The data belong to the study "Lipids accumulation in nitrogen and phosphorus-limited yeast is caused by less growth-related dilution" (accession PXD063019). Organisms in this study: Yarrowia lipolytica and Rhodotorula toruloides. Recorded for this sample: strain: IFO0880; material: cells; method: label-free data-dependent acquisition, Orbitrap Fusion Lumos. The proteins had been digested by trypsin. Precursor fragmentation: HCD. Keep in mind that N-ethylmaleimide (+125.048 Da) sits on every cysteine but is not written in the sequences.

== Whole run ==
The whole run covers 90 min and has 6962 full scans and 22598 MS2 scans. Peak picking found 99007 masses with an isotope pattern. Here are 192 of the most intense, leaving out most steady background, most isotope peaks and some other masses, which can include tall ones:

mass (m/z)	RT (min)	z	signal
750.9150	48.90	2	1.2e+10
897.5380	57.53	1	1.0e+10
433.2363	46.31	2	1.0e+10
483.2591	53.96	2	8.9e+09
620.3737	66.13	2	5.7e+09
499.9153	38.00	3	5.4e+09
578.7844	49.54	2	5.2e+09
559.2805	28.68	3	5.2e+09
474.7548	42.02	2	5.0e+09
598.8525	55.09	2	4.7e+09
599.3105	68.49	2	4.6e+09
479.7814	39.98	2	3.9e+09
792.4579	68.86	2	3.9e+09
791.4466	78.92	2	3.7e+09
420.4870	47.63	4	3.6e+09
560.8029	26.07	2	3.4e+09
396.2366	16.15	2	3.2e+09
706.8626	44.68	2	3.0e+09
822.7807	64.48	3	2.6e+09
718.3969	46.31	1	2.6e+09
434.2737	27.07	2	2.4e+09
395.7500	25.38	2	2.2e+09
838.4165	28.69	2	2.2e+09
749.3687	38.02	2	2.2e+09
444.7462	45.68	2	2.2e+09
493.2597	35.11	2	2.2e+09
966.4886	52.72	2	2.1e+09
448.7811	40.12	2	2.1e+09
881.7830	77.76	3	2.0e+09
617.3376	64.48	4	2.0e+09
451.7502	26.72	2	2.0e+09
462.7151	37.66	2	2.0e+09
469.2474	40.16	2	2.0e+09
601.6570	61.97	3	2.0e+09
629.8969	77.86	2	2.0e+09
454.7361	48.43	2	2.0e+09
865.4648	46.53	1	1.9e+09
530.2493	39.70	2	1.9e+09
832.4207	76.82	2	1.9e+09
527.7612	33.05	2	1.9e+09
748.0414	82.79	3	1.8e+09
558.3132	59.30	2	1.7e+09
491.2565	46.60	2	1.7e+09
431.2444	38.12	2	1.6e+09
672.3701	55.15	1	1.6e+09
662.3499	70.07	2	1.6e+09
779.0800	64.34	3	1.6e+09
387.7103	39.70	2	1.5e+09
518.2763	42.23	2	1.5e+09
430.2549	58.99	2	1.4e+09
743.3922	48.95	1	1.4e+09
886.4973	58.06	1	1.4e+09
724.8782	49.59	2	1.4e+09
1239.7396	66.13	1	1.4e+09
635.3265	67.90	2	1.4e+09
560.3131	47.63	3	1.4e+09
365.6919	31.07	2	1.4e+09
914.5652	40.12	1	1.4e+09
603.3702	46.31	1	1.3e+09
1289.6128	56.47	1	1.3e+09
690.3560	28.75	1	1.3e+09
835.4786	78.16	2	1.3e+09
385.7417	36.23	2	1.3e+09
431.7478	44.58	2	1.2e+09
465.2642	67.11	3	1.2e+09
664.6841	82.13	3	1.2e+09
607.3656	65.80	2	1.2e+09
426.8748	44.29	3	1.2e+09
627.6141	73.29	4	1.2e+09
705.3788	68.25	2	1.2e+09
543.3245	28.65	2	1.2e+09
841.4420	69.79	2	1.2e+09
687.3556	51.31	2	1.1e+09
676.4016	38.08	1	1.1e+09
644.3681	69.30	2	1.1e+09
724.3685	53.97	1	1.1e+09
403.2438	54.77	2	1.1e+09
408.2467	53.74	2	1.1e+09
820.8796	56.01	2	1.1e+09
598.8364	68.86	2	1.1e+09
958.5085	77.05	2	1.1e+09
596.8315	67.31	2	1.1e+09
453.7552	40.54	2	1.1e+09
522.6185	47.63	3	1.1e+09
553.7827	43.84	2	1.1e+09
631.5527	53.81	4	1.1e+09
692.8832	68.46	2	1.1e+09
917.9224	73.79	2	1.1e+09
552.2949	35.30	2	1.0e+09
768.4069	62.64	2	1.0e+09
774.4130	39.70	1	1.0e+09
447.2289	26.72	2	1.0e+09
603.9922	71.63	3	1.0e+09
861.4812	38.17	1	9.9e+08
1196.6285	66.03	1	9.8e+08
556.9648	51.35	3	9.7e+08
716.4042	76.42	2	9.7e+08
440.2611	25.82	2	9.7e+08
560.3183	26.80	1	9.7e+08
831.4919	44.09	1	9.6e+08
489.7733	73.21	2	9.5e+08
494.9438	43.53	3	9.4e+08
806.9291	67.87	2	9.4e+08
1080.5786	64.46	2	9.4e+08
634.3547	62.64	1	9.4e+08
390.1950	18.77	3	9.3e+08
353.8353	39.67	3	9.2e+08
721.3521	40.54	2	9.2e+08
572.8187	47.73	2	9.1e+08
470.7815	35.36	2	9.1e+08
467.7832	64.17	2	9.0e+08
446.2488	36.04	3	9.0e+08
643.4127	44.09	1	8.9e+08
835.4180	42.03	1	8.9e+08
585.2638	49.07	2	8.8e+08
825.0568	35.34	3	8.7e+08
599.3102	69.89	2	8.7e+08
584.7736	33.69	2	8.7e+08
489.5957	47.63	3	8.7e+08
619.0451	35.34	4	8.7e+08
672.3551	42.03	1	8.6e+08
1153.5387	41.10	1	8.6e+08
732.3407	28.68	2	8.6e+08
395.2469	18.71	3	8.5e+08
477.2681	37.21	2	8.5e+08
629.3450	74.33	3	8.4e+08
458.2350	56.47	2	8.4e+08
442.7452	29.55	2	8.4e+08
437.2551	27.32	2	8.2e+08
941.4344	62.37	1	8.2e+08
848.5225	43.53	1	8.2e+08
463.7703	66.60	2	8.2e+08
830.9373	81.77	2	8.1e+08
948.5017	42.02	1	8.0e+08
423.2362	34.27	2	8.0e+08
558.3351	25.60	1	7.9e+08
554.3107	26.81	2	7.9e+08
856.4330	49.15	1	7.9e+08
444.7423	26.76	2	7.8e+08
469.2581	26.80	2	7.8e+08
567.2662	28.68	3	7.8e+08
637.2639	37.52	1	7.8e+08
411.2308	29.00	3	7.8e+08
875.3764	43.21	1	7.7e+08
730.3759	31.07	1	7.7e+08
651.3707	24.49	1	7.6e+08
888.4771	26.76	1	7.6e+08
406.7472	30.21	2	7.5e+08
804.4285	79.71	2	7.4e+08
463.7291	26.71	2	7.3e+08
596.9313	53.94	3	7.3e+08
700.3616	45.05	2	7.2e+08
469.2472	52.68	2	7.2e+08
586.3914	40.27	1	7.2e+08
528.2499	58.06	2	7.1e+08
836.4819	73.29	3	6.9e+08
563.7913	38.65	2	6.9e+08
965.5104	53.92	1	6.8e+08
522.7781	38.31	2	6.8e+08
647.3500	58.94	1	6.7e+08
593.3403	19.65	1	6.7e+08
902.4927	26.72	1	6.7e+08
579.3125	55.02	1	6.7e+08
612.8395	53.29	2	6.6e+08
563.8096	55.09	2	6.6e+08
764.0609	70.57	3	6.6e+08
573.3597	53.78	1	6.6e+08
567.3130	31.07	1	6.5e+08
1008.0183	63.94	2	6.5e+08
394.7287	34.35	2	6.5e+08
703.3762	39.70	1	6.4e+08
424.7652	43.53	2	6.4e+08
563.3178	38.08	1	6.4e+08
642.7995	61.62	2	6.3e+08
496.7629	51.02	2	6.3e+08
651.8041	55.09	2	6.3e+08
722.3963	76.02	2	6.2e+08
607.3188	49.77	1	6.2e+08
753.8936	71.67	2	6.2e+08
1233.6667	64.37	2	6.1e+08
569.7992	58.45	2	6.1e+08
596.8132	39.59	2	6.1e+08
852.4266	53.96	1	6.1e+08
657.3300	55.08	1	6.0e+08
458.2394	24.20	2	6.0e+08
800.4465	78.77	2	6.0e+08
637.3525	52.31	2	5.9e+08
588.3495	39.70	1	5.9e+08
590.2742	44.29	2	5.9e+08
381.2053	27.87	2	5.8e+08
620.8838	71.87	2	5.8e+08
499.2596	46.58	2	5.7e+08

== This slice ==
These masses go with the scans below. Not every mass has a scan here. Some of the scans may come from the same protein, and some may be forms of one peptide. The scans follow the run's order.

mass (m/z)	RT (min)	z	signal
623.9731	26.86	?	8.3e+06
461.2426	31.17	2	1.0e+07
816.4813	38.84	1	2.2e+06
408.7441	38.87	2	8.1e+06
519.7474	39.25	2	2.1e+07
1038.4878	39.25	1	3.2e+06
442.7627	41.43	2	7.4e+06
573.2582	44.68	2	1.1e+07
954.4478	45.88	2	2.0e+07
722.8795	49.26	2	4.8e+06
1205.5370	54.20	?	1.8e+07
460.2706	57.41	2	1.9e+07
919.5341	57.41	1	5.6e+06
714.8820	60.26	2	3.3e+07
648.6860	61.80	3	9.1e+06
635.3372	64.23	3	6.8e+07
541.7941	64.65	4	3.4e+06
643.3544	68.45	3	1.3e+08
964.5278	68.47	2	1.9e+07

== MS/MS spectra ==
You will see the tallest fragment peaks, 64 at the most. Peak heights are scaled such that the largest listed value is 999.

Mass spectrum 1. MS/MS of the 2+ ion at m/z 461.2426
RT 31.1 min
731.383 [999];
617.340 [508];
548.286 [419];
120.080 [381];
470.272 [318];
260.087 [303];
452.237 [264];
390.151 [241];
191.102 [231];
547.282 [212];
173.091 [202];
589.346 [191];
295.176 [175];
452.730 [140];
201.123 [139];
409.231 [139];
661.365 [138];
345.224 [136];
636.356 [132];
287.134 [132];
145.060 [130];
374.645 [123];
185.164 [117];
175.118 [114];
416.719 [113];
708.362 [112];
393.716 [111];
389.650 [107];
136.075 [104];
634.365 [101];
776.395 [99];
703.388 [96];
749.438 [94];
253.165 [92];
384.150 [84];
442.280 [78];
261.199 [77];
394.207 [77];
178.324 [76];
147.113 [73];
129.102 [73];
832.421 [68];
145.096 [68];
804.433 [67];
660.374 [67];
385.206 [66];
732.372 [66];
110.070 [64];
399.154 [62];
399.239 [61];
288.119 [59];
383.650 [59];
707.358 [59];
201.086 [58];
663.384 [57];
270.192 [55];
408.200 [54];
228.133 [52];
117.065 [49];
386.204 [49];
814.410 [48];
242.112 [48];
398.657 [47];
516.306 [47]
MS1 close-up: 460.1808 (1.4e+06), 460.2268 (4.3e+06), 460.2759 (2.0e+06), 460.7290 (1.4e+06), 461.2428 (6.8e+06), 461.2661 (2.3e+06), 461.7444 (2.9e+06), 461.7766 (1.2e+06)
Assignments: imm. F = 120.08, y2-H2O = 173.09, y2 = 191.10, internal EA = 201.09, b2-NH3 = 253.17, b2 = 270.19, y3-H2O = 287.13, y3-NH3 = 288.12, b3 = 399.24, b7^2 = 416.72, a4 = 442.28, parent-H2O^2 = 452.24, parent-NH3^2 = 452.73, b4 = 470.27, a5 = 589.35, b5 = 617.34, a6 = 703.39, b6 = 731.38
Candidate peptides:
- LREAFNTA (very strong, 99%)
Protein: Acetyltransferase component of pyruvate dehydrogenase complex (RHTO0S_08e01816g, A0A061B0V2)

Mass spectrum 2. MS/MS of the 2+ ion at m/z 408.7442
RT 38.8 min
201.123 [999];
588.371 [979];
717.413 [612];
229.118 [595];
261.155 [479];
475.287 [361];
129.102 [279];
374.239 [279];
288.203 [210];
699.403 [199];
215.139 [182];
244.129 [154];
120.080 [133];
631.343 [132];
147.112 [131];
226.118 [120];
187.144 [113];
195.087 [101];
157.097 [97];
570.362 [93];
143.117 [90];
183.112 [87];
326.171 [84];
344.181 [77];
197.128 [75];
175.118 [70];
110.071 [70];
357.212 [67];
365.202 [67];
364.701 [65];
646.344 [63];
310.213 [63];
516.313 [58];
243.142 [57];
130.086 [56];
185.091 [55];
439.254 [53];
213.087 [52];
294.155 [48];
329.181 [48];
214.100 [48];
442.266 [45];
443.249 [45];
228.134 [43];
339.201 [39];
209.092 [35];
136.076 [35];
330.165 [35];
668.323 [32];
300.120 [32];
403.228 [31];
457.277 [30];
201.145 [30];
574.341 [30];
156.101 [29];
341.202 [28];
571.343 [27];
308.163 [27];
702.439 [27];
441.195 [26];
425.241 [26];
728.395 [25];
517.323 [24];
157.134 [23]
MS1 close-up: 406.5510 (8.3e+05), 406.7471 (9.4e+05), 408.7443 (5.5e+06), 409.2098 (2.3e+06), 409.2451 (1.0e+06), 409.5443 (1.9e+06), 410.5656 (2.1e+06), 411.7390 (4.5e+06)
Assignments: y1-H2O = 129.10, y1-NH3 = 130.09, y1 = 147.11, internal LT-CO = 187.14, internal LT-H2O = 197.13, a2 = 201.12, internal LT = 215.14, internal LN = 228.13, b2 = 229.12, y2-NH3 = 244.13, y2 = 261.16, internal ELT-H2O = 326.17, internal TLN = 329.18, internal ELT = 344.18, y3-NH3 = 357.21, y3 = 374.24, b4-H2O = 425.24, internal LTLN = 442.27, b4 = 443.25, y4-H2O = 457.28, y4 = 475.29, y5-H2O = 570.36, y5-NH3 = 571.34, y5 = 588.37, y6-H2O = 699.40, y6 = 717.41
Candidate peptides:
- VELTLNK (very strong, 99%)
Protein: BY PROTMAP: gi|342319354|gb|EGU11303.1| Fatty acid synthase [Rhodotorula glutinis ATCC 204091] (FGENESH: predicted gene_1.266, A0A0K3C7H0)

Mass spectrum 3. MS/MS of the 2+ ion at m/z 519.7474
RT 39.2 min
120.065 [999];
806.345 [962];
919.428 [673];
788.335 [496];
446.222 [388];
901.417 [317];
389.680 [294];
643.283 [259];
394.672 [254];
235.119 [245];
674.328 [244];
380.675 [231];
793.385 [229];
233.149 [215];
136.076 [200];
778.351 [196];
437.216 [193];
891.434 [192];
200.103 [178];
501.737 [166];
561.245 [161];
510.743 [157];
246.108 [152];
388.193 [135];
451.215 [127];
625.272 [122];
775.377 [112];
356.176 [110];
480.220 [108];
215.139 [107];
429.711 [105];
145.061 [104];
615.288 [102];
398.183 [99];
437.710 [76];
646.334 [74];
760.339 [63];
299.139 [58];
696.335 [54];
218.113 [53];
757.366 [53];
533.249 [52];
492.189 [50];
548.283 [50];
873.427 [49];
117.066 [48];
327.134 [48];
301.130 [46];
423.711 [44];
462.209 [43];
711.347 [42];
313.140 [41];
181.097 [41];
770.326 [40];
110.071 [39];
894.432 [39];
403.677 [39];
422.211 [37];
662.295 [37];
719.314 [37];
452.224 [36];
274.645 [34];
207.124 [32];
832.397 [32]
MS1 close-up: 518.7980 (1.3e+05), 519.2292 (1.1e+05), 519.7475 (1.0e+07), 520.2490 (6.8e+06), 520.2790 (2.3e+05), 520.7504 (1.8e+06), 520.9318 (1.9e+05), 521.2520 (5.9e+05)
Assignments: imm. H = 110.07, a2 = 117.07, y1 = 120.07, imm. Y = 136.08, b2 = 145.06, internal PH-CO = 207.12, y2-H2O = 215.14, a3 = 218.11, y2 = 233.15, internal PH = 235.12, b3 = 246.11, internal YY-CO = 299.14, internal HY = 301.13, b6-H2O^2 = 313.14, internal YY = 327.13, y6-H2O^2 = 388.19, b7-H2O^2 = 394.67, internal PHY = 398.18, b7^2 = 403.68, b8-H2O^2 = 451.22, a5 = 452.22, b5-H2O = 462.21, b5 = 480.22, parent-H2O^2 = 510.74, internal PHYY = 561.25, a6 = 615.29, b6-H2O = 625.27, b6 = 643.28, internal PHYYL = 674.33, y5 = 696.34, y6-H2O = 775.38, a7 = 778.35, b7-H2O = 788.34, y6 = 793.39, b7 = 806.35, a8 = 891.43, y7 = 894.43, b8-H2O = 901.42, b8 = 919.43
Candidate peptides:
- SGTPHYYLT (very strong, 99%)
Protein: Acetyltransferase component of pyruvate dehydrogenase complex (RHTO0S_08e01816g, A0A061B0V2)

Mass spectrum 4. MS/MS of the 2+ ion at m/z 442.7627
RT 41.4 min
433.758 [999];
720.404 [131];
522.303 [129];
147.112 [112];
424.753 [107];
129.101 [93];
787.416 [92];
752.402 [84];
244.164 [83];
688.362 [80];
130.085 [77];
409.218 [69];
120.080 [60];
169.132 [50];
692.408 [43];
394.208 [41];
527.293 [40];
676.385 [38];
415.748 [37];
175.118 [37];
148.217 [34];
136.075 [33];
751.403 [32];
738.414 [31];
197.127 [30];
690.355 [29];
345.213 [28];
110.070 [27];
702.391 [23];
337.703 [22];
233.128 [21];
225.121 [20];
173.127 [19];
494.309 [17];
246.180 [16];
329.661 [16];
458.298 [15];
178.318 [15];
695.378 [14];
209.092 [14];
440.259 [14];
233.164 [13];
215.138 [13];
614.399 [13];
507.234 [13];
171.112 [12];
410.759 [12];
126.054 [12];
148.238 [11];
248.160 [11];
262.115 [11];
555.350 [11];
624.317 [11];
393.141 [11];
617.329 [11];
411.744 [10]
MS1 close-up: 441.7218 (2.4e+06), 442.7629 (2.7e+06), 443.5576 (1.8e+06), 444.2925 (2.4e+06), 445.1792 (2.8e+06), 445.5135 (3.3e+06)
Assignments: no ion series assigned
Candidate peptides: no peptide assigned

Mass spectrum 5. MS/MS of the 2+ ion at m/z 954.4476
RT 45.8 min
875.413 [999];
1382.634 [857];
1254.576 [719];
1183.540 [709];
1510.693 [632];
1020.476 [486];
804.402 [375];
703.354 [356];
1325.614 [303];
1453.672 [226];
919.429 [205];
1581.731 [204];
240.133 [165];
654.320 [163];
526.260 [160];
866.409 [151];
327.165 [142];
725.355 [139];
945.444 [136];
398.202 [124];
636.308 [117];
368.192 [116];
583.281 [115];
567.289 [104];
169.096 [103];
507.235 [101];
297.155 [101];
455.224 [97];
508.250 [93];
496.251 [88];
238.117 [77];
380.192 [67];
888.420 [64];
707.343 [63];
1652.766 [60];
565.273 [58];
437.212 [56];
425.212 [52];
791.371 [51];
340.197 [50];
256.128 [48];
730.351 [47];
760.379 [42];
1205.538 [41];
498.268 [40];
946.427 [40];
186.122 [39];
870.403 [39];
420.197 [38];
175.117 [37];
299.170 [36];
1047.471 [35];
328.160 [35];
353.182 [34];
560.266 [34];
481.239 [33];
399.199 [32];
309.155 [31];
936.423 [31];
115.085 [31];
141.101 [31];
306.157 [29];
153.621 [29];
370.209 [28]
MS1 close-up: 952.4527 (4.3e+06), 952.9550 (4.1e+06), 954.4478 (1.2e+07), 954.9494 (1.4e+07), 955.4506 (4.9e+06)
Assignments: internal PA-CO = 141.10, internal PA = 169.10, y1 = 175.12, b3-H2O = 238.12, internal PAA = 240.13, b3 = 256.13, internal PAAG = 297.16, a4 = 299.17, y2 = 306.16, b4-H2O = 309.16, b4 = 327.17, internal PAAGA = 368.19, a5 = 370.21, b5-H2O = 380.19, b5 = 398.20, y3 = 420.20, internal PAAGAG = 425.21, b6-H2O = 437.21, b6 = 455.22, a7 = 498.27, y4 = 507.24, b7-H2O = 508.25, b7 = 526.26, b8-H2O = 565.27, b8 = 583.28, b9-H2O = 636.31, b9 = 654.32, y6 = 703.35, b10-H2O = 707.34, b10 = 725.36, y16^2 = 791.37, y7 = 804.40, y18-H2O^2 = 866.41, b11-H2O = 870.40, y18^2 = 875.41, b11 = 888.42, y8 = 919.43, parent-H2O^2 = 945.44, y9 = 1020.48, y10 = 1183.54, b14 = 1205.54, y11 = 1254.58, y12 = 1325.61, y13 = 1382.63, y14 = 1453.67, y15 = 1510.69, y16 = 1581.73, y17 = 1652.77
Candidate peptides:
- ASPAAGAGAAYTDTPVSNMR (very strong, 99%)
Protein: Acetyltransferase component of pyruvate dehydrogenase complex (RHTO0S_08e01816g, A0A061B0V2)

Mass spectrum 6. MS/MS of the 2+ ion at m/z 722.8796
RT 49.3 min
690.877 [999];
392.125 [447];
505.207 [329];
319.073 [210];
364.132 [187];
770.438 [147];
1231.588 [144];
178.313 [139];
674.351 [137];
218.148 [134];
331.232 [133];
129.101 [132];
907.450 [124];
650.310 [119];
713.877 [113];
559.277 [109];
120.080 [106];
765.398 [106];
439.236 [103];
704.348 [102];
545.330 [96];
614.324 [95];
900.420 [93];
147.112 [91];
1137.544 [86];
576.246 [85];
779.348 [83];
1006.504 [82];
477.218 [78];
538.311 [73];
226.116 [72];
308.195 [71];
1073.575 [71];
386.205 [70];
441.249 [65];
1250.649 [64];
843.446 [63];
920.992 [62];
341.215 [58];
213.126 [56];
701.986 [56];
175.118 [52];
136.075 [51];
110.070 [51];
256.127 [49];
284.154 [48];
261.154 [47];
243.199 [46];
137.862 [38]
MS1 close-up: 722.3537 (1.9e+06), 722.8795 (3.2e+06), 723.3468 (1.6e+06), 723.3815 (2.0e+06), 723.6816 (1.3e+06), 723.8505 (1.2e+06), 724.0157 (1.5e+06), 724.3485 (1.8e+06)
Assignments: y1-H2O = 129.10, y1 = 147.11, b3 = 308.20, b4 = 439.24, b5 = 538.31, y5 = 545.33, y13^2 = 674.35, parent-CH4SO^2 = 690.88, parent-H2O^2 = 713.88, b9 = 900.42, y9 = 907.45, y10 = 1006.50, y11 = 1137.54, y12 = 1250.65
Candidate peptides:
- PPLMVGGM(ox)TPTTVK (very strong, 99%)
Protein: BY PROTMAP: gi|342319354|gb|EGU11303.1| Fatty acid synthase [Rhodotorula glutinis ATCC 204091] (FGENESH: predicted gene_1.266, A0A0K3C7H0)

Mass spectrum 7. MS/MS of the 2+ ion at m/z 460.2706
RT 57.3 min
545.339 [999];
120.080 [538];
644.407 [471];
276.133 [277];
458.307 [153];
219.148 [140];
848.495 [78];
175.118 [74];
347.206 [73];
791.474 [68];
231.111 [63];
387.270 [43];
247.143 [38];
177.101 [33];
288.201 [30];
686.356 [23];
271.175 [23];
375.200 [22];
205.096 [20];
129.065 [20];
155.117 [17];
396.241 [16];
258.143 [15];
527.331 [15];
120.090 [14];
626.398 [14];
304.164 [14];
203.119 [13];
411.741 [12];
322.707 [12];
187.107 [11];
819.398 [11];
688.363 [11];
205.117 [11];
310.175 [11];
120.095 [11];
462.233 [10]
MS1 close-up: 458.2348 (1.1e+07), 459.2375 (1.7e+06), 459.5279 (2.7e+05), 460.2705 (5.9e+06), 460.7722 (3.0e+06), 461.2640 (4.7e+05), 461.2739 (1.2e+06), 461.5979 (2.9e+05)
Assignments: imm. F = 120.08, b2 = 129.07, y1 = 175.12, internal GF-CO = 177.10, internal VS = 187.11, internal GF = 205.10, internal FV-CO = 219.15, internal FV = 247.14, internal VSA = 258.14, y2-NH3 = 271.18, b3 = 276.13, y2 = 288.20, internal GFV = 304.16, y6^2 = 322.71, a4 = 347.21, b4 = 375.20, y3 = 387.27, y7^2 = 396.24, y4 = 458.31, b5 = 462.23, y5-H2O = 527.33, y5 = 545.34, y6-H2O = 626.40, y6 = 644.41, y7 = 791.47, y8 = 848.50
Candidate peptides:
- AGFVSAVLR (very strong, 99%)
Protein: BY PROTMAP: gi|342319354|gb|EGU11303.1| Fatty acid synthase [Rhodotorula glutinis ATCC 204091] (FGENESH: predicted gene_1.266, A0A0K3C7H0)

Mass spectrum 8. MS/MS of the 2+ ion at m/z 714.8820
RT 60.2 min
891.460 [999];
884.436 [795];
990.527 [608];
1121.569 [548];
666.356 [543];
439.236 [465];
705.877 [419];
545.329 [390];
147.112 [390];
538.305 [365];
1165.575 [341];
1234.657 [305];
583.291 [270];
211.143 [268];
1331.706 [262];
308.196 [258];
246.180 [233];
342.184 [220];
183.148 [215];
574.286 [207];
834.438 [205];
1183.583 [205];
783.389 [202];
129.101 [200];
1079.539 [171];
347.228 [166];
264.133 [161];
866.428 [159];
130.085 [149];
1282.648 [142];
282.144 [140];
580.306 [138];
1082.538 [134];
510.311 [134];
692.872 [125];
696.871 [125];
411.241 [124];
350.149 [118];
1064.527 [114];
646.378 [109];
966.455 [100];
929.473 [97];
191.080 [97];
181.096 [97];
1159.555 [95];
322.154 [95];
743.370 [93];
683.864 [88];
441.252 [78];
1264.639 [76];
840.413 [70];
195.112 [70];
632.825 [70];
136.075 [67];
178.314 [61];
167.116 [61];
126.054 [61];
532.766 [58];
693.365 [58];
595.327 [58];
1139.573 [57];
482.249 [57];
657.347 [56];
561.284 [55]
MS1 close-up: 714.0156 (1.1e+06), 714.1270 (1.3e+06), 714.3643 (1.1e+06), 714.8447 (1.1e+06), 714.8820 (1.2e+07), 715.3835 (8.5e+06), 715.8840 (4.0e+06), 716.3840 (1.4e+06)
Relative to scan 6, the neutral mass is about 16.00 Da lighter. Shared peaks include scan 6's b3, b4, b5, y1 and y5. Moved by the same mass: scan 6's b9 to 884.44, y9 to 891.46, y10 to 990.53, y11 to 1121.57, y12 to 1234.66.
Assignments: y1-H2O = 129.10, y1-NH3 = 130.09, y1 = 147.11, a2 = 167.12, internal PL-CO = 183.15, b2 = 195.11, internal PL = 211.14, y2 = 246.18, b3 = 308.20, internal PLM = 342.18, y3 = 347.23, a4 = 411.24, b4 = 439.24, internal PLMV = 441.25, a5 = 510.31, b5 = 538.31, y5 = 545.33, y11^2 = 561.28, b6 = 595.33, y6 = 646.38, y13-H2O^2 = 657.35, y13^2 = 666.36, parent-H2O^2 = 705.88, b8 = 783.39, y8 = 834.44, b9-H2O = 866.43, b9 = 884.44, y9 = 891.46, y10 = 990.53, b11-H2O = 1064.53, b11 = 1082.54, y11 = 1121.57, b12-H2O = 1165.58, b12 = 1183.58, y12 = 1234.66, b13-H2O = 1264.64, b13 = 1282.65, y13 = 1331.71
Candidate peptides:
- PPLMVGGMTPTTVK (very strong, 99%)
Protein: BY PROTMAP: gi|342319354|gb|EGU11303.1| Fatty acid synthase [Rhodotorula glutinis ATCC 204091] (FGENESH: predicted gene_1.266, A0A0K3C7H0)

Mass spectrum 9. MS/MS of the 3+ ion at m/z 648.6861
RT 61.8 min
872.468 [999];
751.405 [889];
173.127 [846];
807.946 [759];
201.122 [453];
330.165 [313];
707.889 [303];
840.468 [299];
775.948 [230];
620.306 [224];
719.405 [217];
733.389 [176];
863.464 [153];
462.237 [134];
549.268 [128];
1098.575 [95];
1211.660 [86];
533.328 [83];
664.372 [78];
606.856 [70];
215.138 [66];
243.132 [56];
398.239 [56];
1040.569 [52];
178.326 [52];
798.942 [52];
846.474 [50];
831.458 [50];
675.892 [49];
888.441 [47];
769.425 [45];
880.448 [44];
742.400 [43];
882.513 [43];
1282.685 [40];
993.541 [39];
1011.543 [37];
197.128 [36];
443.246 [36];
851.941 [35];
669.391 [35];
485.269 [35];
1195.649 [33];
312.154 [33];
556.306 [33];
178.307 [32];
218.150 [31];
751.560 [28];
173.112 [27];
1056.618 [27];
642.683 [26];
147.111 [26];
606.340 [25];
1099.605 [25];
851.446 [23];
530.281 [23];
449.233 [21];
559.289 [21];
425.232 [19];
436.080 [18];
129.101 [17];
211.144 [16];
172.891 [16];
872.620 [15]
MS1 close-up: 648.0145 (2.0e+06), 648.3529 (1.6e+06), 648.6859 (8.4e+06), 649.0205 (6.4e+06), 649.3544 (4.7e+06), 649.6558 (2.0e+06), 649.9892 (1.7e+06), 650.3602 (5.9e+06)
Assignments: y1-H2O = 129.10, y1 = 147.11, a2 = 173.13, b2 = 201.12, internal PI = 211.14, internal LE-CO = 215.14, y2 = 218.15, internal LE = 243.13, b3-H2O = 312.15, b3 = 330.17, y4-CH4SO = 398.24, b4 = 443.25, y4 = 462.24, y5-CH4SO = 485.27, b5 = 530.28, y5 = 549.27, y6-CH4SO = 556.31, y11^2 = 606.86, y6 = 620.31, parent-H2O^3 = 642.68, y12^2 = 664.37, y7-CH4SO = 669.39, y13-CH4SO^2 = 675.89, y13^2 = 707.89, y14-CH4SO^2 = 719.41, y7 = 733.39, y14-H2O^2 = 742.40, y14^2 = 751.41, y15-CH4SO^2 = 775.95, y15-H2O^2 = 798.94, y15^2 = 807.95, y16-CH4SO^2 = 840.47, y8 = 846.47, y16-H2O^2 = 863.46, y16^2 = 872.47, b8 = 888.44, y10 = 1056.62, b10 = 1098.58, b11 = 1211.66
Candidate peptides:
- SLELSSDRPIILASPM(ox)AK (strong, 95%)
Protein: Acetyltransferase component of pyruvate dehydrogenase complex (RHTO0S_08e01816g, A0A061B0V2)

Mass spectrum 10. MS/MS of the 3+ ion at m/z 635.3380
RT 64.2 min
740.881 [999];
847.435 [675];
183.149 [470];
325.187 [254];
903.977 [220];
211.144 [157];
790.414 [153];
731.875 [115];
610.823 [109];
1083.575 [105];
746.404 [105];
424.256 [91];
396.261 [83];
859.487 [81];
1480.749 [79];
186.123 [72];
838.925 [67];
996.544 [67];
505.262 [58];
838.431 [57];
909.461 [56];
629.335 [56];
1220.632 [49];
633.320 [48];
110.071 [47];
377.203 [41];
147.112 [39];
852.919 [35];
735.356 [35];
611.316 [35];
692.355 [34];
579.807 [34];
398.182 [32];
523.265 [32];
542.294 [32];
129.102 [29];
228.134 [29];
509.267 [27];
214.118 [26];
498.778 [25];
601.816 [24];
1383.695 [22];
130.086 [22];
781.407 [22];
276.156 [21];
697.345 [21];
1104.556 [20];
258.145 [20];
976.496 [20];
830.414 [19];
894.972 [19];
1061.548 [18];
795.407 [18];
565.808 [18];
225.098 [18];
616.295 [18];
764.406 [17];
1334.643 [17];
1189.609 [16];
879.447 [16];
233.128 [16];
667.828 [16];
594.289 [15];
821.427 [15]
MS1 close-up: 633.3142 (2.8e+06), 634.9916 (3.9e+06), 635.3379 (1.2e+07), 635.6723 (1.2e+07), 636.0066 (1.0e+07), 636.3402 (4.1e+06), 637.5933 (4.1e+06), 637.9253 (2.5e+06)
Assignments: imm. H = 110.07, y1-H2O = 129.10, y1-NH3 = 130.09, y1 = 147.11, a2 = 183.15, internal NV-CO = 186.12, b2 = 211.14, internal NV = 214.12, internal HS = 225.10, internal IN = 228.13, y2-H2O = 258.15, y2 = 276.16, b3 = 325.19, y3 = 377.20, a4 = 396.26, internal PYH = 398.18, b4 = 424.26, y9^2 = 498.78, y5 = 505.26, b9^2 = 523.27, y10^2 = 542.29, b10^2 = 579.81, y11-H2O^2 = 601.82, y11^2 = 610.82, y6-NH3 = 616.30, parent-H2O^3 = 629.34, y6 = 633.32, y12^2 = 692.36, y13-H2O^2 = 731.88, internal PYHSHL = 735.36, y13^2 = 740.88, y7 = 746.40, b14^2 = 764.41, y14-H2O^2 = 781.41, y14^2 = 790.41, b7 = 821.43, y15-H2O^2 = 838.43, y15-NH3^2 = 838.93, y15^2 = 847.44, y8 = 859.49, b16^2 = 879.45, y16-H2O^2 = 894.97, y16^2 = 903.98, y9 = 996.54, y10 = 1083.58, y11 = 1220.63, y12 = 1383.70, y13 = 1480.75
Candidate peptides:
- PINVPYHSHLLQGATEK (very strong, 99%)
Protein: BY PROTMAP: gi|342319354|gb|EGU11303.1| Fatty acid synthase [Rhodotorula glutinis ATCC 204091] (FGENESH: predicted gene_1.266, A0A0K3C7H0)

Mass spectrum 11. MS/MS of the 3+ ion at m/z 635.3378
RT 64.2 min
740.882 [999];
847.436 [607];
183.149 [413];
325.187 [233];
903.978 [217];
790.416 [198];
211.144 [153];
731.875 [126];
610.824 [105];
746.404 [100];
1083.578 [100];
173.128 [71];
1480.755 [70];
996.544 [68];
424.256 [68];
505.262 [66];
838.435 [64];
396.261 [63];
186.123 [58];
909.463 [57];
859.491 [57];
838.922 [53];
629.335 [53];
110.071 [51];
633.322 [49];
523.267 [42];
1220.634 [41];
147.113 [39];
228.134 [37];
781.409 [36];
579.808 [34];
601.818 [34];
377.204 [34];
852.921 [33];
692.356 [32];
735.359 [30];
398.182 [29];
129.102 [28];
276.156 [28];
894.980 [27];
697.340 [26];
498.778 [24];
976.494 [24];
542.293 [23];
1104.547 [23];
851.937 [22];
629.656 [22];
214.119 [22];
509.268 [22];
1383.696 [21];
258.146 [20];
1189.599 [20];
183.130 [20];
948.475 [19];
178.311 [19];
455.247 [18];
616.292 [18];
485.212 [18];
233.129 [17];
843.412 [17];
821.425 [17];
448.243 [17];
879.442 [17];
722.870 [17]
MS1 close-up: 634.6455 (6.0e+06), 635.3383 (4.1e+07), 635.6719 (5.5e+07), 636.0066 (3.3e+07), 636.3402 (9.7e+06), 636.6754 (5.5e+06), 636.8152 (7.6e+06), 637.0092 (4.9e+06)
Same precursor as scan 10 and at about the same time. Shared peaks include that scan's y11^2, y12, y12^2, y13, y13^2, y14^2, y15^2 and y16^2.
Assignments: imm. H = 110.07, y1-H2O = 129.10, y1 = 147.11, a2 = 183.15, internal NV-CO = 186.12, b2 = 211.14, internal NV = 214.12, internal IN = 228.13, y2-H2O = 258.15, y2 = 276.16, b3 = 325.19, y3 = 377.20, a4 = 396.26, internal PYH = 398.18, b4 = 424.26, y4 = 448.24, internal PYHS = 485.21, y9^2 = 498.78, y5 = 505.26, b9^2 = 523.27, y10^2 = 542.29, b10^2 = 579.81, y11-H2O^2 = 601.82, y11^2 = 610.82, y6-NH3 = 616.29, parent-H2O^3 = 629.34, parent-NH3^3 = 629.66, y6 = 633.32, y12^2 = 692.36, y13-H2O^2 = 731.88, internal PYHSHL = 735.36, y13^2 = 740.88, y7 = 746.40, y14-H2O^2 = 781.41, y14^2 = 790.42, b7 = 821.43, y15-H2O^2 = 838.44, y15-NH3^2 = 838.92, y15^2 = 847.44, y8 = 859.49, b16^2 = 879.44, y16-H2O^2 = 894.98, y16^2 = 903.98, y9 = 996.54, y10 = 1083.58, y11 = 1220.63, y12 = 1383.70, y13 = 1480.76
Candidate peptides:
- PINVPYHSHLLQGATEK (very strong, 99%)
Protein: BY PROTMAP: gi|342319354|gb|EGU11303.1| Fatty acid synthase [Rhodotorula glutinis ATCC 204091] (FGENESH: predicted gene_1.266, A0A0K3C7H0)

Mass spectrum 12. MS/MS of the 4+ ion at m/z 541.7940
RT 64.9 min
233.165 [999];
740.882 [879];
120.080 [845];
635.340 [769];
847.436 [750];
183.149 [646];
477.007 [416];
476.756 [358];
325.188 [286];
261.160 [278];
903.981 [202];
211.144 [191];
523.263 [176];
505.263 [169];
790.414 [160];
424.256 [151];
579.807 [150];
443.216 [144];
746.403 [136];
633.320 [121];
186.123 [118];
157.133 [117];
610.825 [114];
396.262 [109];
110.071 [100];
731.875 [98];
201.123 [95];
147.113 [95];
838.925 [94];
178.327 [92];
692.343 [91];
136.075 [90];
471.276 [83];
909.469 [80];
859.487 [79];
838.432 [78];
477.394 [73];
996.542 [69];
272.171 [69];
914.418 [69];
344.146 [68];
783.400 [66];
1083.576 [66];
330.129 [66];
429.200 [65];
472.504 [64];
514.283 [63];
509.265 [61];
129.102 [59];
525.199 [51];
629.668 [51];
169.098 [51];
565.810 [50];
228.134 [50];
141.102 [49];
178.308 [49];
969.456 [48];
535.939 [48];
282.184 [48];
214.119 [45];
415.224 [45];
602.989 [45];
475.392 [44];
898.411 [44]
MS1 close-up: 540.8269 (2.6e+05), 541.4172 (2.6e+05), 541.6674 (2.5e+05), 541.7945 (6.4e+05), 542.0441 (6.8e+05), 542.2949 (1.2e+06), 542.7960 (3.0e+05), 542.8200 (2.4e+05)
Against scan 10, the neutral mass is about 260.15 Da heavier. Shared peaks include that scan's y8, y9, y10, y11^2, y13^2, y14^2, y15^2 and y16^2.
Assignments: imm. H = 110.07, imm. F = 120.08, y1-H2O = 129.10, imm. Y = 136.08, y1 = 147.11, internal LP-CO = 183.15, internal NV-CO = 186.12, internal LP = 211.14, internal NV = 214.12, internal IN = 228.13, a2 = 233.17, b2 = 261.16, internal PIN = 325.19, internal PINV = 424.26, y17^4 = 476.76, y17^4+i = 477.01, y5 = 505.26, y16^3 = 602.99, y11^2 = 610.83, y6 = 633.32, y17^3 = 635.34, y13-H2O^2 = 731.88, y13^2 = 740.88, y7 = 746.40, y14^2 = 790.41, y15-H2O^2 = 838.43, y15-NH3^2 = 838.93, y15^2 = 847.44, y8 = 859.49, y16^2 = 903.98, y9 = 996.54, y10 = 1083.58
Candidate peptides:
- FLPINVPYHSHLLQGATEK (very strong, 99%)
Protein: BY PROTMAP: gi|342319354|gb|EGU11303.1| Fatty acid synthase [Rhodotorula glutinis ATCC 204091] (FGENESH: predicted gene_1.266, A0A0K3C7H0)

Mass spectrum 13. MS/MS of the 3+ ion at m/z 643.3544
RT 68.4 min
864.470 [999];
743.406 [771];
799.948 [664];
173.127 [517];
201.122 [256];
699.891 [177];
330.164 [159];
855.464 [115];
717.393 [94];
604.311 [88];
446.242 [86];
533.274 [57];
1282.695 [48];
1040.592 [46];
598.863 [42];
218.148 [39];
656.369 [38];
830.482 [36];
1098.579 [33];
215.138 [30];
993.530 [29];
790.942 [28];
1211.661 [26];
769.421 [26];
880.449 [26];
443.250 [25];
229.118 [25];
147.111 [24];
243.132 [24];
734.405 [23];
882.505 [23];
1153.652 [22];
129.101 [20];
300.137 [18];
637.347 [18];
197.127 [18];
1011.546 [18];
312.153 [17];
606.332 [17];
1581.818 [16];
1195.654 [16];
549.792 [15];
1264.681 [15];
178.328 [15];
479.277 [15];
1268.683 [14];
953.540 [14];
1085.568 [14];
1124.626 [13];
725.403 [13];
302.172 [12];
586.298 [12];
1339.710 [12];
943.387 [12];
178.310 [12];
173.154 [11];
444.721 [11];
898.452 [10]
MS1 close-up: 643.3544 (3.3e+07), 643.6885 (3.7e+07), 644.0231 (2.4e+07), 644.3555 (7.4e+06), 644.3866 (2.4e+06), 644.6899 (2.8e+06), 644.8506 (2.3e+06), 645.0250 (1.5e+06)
Relative to scan 9, the neutral mass is about 16.00 Da lighter. The peaks in common include that scan's b2, b3, b4, b10, b11, y1 and y2. Shifted by that mass: that scan's y4 to 446.24, y5 to 533.27, y6 to 604.31, y7 to 717.39, y8 to 830.48.
Assignments: y1-H2O = 129.10, y1 = 147.11, a2 = 173.13, b2 = 201.12, internal LE-CO = 215.14, y2 = 218.15, internal LE = 243.13, internal PMA = 300.14, a3 = 302.17, b3-H2O = 312.15, b3 = 330.16, b4 = 443.25, b8^2 = 444.72, y4 = 446.24, y5 = 533.27, b10^2 = 549.79, y6-H2O = 586.30, y11^2 = 598.86, y6 = 604.31, b11^2 = 606.33, parent-H2O^3 = 637.35, y12^2 = 656.37, y13^2 = 699.89, y7 = 717.39, y14-H2O^2 = 734.41, y14^2 = 743.41, y15-H2O^2 = 790.94, y15^2 = 799.95, y8 = 830.48, y16-H2O^2 = 855.46, y16^2 = 864.47, b10 = 1098.58, b11 = 1211.66
Candidate peptides:
- SLELSSDRPIILASPMAK (very strong, 99%)
Protein: Acetyltransferase component of pyruvate dehydrogenase complex (RHTO0S_08e01816g, A0A061B0V2)

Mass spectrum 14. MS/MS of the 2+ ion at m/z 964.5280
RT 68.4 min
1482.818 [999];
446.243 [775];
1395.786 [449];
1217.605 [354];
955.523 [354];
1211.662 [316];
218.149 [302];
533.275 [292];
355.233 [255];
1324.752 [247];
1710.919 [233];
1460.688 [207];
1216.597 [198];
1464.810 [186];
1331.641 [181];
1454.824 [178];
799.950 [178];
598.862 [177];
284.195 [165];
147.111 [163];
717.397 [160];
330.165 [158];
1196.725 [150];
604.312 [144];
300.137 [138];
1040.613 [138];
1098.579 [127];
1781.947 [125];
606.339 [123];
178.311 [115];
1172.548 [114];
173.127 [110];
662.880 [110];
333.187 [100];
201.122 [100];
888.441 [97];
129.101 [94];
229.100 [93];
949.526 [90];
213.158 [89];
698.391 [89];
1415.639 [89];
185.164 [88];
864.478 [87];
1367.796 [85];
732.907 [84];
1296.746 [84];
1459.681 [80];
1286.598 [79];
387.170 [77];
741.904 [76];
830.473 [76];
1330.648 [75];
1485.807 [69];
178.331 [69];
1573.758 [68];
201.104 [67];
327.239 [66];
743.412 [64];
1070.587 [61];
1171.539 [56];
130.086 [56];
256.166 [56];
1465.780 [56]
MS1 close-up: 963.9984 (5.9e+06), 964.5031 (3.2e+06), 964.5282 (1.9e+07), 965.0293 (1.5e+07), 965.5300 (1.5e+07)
The same neutral mass as scan 13, at another charge and at about the same time. Shared peaks include that scan's y5, y6, y7, y8, y11^2, y14^2, y15^2 and y16^2.
Assignments: y1-H2O = 129.10, y1-NH3 = 130.09, y1 = 147.11, a2 = 173.13, internal PM-CO = 201.10, b2 = 201.12, y2 = 218.15, internal PM = 229.10, internal PMA = 300.14, b3 = 330.17, internal ASPM = 387.17, y4 = 446.24, y5 = 533.28, y11^2 = 598.86, y6 = 604.31, b11^2 = 606.34, b12^2 = 662.88, b13^2 = 698.39, y7 = 717.40, b14-H2O^2 = 732.91, b14^2 = 741.90, y14^2 = 743.41, y15^2 = 799.95, y8 = 830.47, y16^2 = 864.48, b8 = 888.44, parent-H2O^2 = 955.52, y10 = 1040.61, a10 = 1070.59, b10 = 1098.58, y11 = 1196.73, b11 = 1211.66, a12 = 1296.75, b12 = 1324.75, a13 = 1367.80, b13 = 1395.79, a14 = 1454.82, b14-H2O = 1464.81, b14-NH3 = 1465.78, b14 = 1482.82, y14 = 1485.81, b16 = 1710.92, b17 = 1781.95
Candidate peptides:
- SLELSSDRPIILASPMAK (very strong, 99%)
Protein: Acetyltransferase component of pyruvate dehydrogenase complex (RHTO0S_08e01816g, A0A061B0V2)

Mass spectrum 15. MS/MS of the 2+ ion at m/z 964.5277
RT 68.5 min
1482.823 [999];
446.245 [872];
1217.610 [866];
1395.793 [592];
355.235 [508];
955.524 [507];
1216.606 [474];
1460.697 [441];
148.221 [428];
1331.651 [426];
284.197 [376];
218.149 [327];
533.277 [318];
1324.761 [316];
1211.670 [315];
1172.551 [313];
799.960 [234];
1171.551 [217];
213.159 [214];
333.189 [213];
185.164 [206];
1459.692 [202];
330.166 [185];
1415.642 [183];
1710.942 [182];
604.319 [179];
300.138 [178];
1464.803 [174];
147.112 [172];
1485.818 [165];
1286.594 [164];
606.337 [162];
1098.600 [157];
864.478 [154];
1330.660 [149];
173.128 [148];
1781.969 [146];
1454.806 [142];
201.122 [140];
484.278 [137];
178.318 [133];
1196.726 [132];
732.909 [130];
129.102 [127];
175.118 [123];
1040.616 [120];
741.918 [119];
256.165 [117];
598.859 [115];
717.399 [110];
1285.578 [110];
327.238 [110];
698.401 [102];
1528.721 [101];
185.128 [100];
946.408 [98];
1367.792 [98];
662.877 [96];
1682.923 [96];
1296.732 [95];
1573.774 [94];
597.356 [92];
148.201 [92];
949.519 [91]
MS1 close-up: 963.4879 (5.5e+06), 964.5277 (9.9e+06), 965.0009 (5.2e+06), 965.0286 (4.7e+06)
The same neutral mass as scan 13, at another charge and at about the same time. Recurring here: scan 13's y2, y4, y5, y6, y7, y11^2, y15^2 and y16^2.
Assignments: y1-H2O = 129.10, y1 = 147.11, a2 = 173.13, internal LA = 185.13, b2 = 201.12, y2 = 218.15, internal PMA = 300.14, b3 = 330.17, y4 = 446.25, y5 = 533.28, y11^2 = 598.86, y6 = 604.32, b11^2 = 606.34, b12^2 = 662.88, b13^2 = 698.40, y7 = 717.40, b14-H2O^2 = 732.91, b14^2 = 741.92, y15^2 = 799.96, y16^2 = 864.48, parent-H2O^2 = 955.52, y10 = 1040.62, b10 = 1098.60, y11 = 1196.73, b11 = 1211.67, b12 = 1324.76, a13 = 1367.79, b13 = 1395.79, b14-H2O = 1464.80, b14 = 1482.82, y14 = 1485.82, a16 = 1682.92, b16 = 1710.94, b17 = 1781.97
Candidate peptides:
- SLELSSDRPIILASPMAK (very strong, 99%)
Protein: Acetyltransferase component of pyruvate dehydrogenase complex (RHTO0S_08e01816g, A0A061B0V2)

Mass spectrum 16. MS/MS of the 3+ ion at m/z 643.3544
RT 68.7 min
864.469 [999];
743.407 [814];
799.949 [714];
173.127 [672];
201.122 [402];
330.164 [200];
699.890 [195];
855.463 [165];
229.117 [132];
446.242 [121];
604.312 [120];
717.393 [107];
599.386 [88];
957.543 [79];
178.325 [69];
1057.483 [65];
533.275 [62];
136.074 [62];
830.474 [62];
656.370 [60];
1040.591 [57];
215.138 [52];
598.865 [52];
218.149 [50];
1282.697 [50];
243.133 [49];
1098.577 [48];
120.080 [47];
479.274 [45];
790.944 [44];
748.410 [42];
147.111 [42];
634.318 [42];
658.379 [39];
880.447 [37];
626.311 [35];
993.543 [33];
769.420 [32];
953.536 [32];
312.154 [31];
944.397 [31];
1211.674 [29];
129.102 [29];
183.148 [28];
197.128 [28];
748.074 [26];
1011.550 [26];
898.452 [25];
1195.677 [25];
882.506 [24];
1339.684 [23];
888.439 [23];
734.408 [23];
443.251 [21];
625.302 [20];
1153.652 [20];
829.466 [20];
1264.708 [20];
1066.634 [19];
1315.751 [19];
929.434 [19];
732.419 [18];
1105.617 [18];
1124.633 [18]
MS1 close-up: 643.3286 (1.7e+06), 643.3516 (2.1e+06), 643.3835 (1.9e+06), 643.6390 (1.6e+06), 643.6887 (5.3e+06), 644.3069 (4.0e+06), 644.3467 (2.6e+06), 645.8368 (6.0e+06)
Same precursor as scan 13 and at about the same time. The peaks in common include scan 13's y7, y8, y11^2, y12^2, y13^2, y14^2, y15^2 and y16^2.
Assignments: y1-H2O = 129.10, y1 = 147.11, a2 = 173.13, b2 = 201.12, internal LE-CO = 215.14, y2 = 218.15, internal LE = 243.13, b3-H2O = 312.15, b3 = 330.16, b4 = 443.25, y4 = 446.24, y5 = 533.28, y11^2 = 598.87, y6 = 604.31, y12^2 = 656.37, y13^2 = 699.89, y7 = 717.39, y14-H2O^2 = 734.41, y14^2 = 743.41, y15-H2O^2 = 790.94, y15^2 = 799.95, y8 = 830.47, y16-H2O^2 = 855.46, y16^2 = 864.47, b8 = 888.44, b10 = 1098.58
Candidate peptides:
- SLELSSDRPIILASPMAK (very strong, 99%)
Protein: Acetyltransferase component of pyruvate dehydrogenase complex (RHTO0S_08e01816g, A0A061B0V2)

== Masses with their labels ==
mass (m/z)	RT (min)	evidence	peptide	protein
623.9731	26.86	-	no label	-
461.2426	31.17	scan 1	LREAFNTA	Acetyltransferase component of pyruvate dehydrogenase complex (A0A061B0V2)
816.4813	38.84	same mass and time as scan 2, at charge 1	VELTLNK	BY PROTMAP: gi|342319354|gb|EGU11303.1| Fatty acid synthase [Rhodotorula glutinis ATCC 204091] (A0A0K3C7H0)
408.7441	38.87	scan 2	VELTLNK	BY PROTMAP: gi|342319354|gb|EGU11303.1| Fatty acid synthase [Rhodotorula glutinis ATCC 204091] (A0A0K3C7H0)
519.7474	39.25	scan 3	SGTPHYYLT	Acetyltransferase component of pyruvate dehydrogenase complex (A0A061B0V2)
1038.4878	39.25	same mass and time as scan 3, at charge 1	SGTPHYYLT	Acetyltransferase component of pyruvate dehydrogenase complex (A0A061B0V2)
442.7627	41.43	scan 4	no label	-
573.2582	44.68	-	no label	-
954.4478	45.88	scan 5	ASPAAGAGAAYTDTPVSNMR	Acetyltransferase component of pyruvate dehydrogenase complex (A0A061B0V2)
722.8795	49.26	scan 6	PPLMVGGM(ox)TPTTVK	BY PROTMAP: gi|342319354|gb|EGU11303.1| Fatty acid synthase [Rhodotorula glutinis ATCC 204091] (A0A0K3C7H0)
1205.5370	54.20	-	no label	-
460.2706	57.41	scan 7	AGFVSAVLR	BY PROTMAP: gi|342319354|gb|EGU11303.1| Fatty acid synthase [Rhodotorula glutinis ATCC 204091] (A0A0K3C7H0)
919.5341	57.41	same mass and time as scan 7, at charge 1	AGFVSAVLR	BY PROTMAP: gi|342319354|gb|EGU11303.1| Fatty acid synthase [Rhodotorula glutinis ATCC 204091] (A0A0K3C7H0)
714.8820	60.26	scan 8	PPLMVGGMTPTTVK	BY PROTMAP: gi|342319354|gb|EGU11303.1| Fatty acid synthase [Rhodotorula glutinis ATCC 204091] (A0A0K3C7H0)
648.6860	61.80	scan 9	SLELSSDRPIILASPM(ox)AK	Acetyltransferase component of pyruvate dehydrogenase complex (A0A061B0V2)
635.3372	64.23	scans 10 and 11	PINVPYHSHLLQGATEK	BY PROTMAP: gi|342319354|gb|EGU11303.1| Fatty acid synthase [Rhodotorula glutinis ATCC 204091] (A0A0K3C7H0)
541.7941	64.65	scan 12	FLPINVPYHSHLLQGATEK	BY PROTMAP: gi|342319354|gb|EGU11303.1| Fatty acid synthase [Rhodotorula glutinis ATCC 204091] (A0A0K3C7H0)
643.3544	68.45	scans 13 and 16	SLELSSDRPIILASPMAK	Acetyltransferase component of pyruvate dehydrogenase complex (A0A061B0V2)
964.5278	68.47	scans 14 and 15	SLELSSDRPIILASPMAK	Acetyltransferase component of pyruvate dehydrogenase complex (A0A061B0V2)

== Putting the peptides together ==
- Scans 1, 3, 5, 9, 13, 14, 15 and 16: 4 peptides of Acetyltransferase component of pyruvate dehydrogenase complex (RHTO0S_08e01816g, A0A061B0V2). These scans cover residues 262-279, 327-346, 358-366 and 377-384 of its 578 residues.
- Scans 2, 6, 7, 8, 10, 11 and 12: 5 peptides of BY PROTMAP: gi|342319354|gb|EGU11303.1| Fatty acid synthase [Rhodotorula glutinis ATCC 204091] (FGENESH: predicted gene_1.266, A0A0K3C7H0). These scans cover residues 502-520, 670-692 and 1283-1289 of its 1302 residues.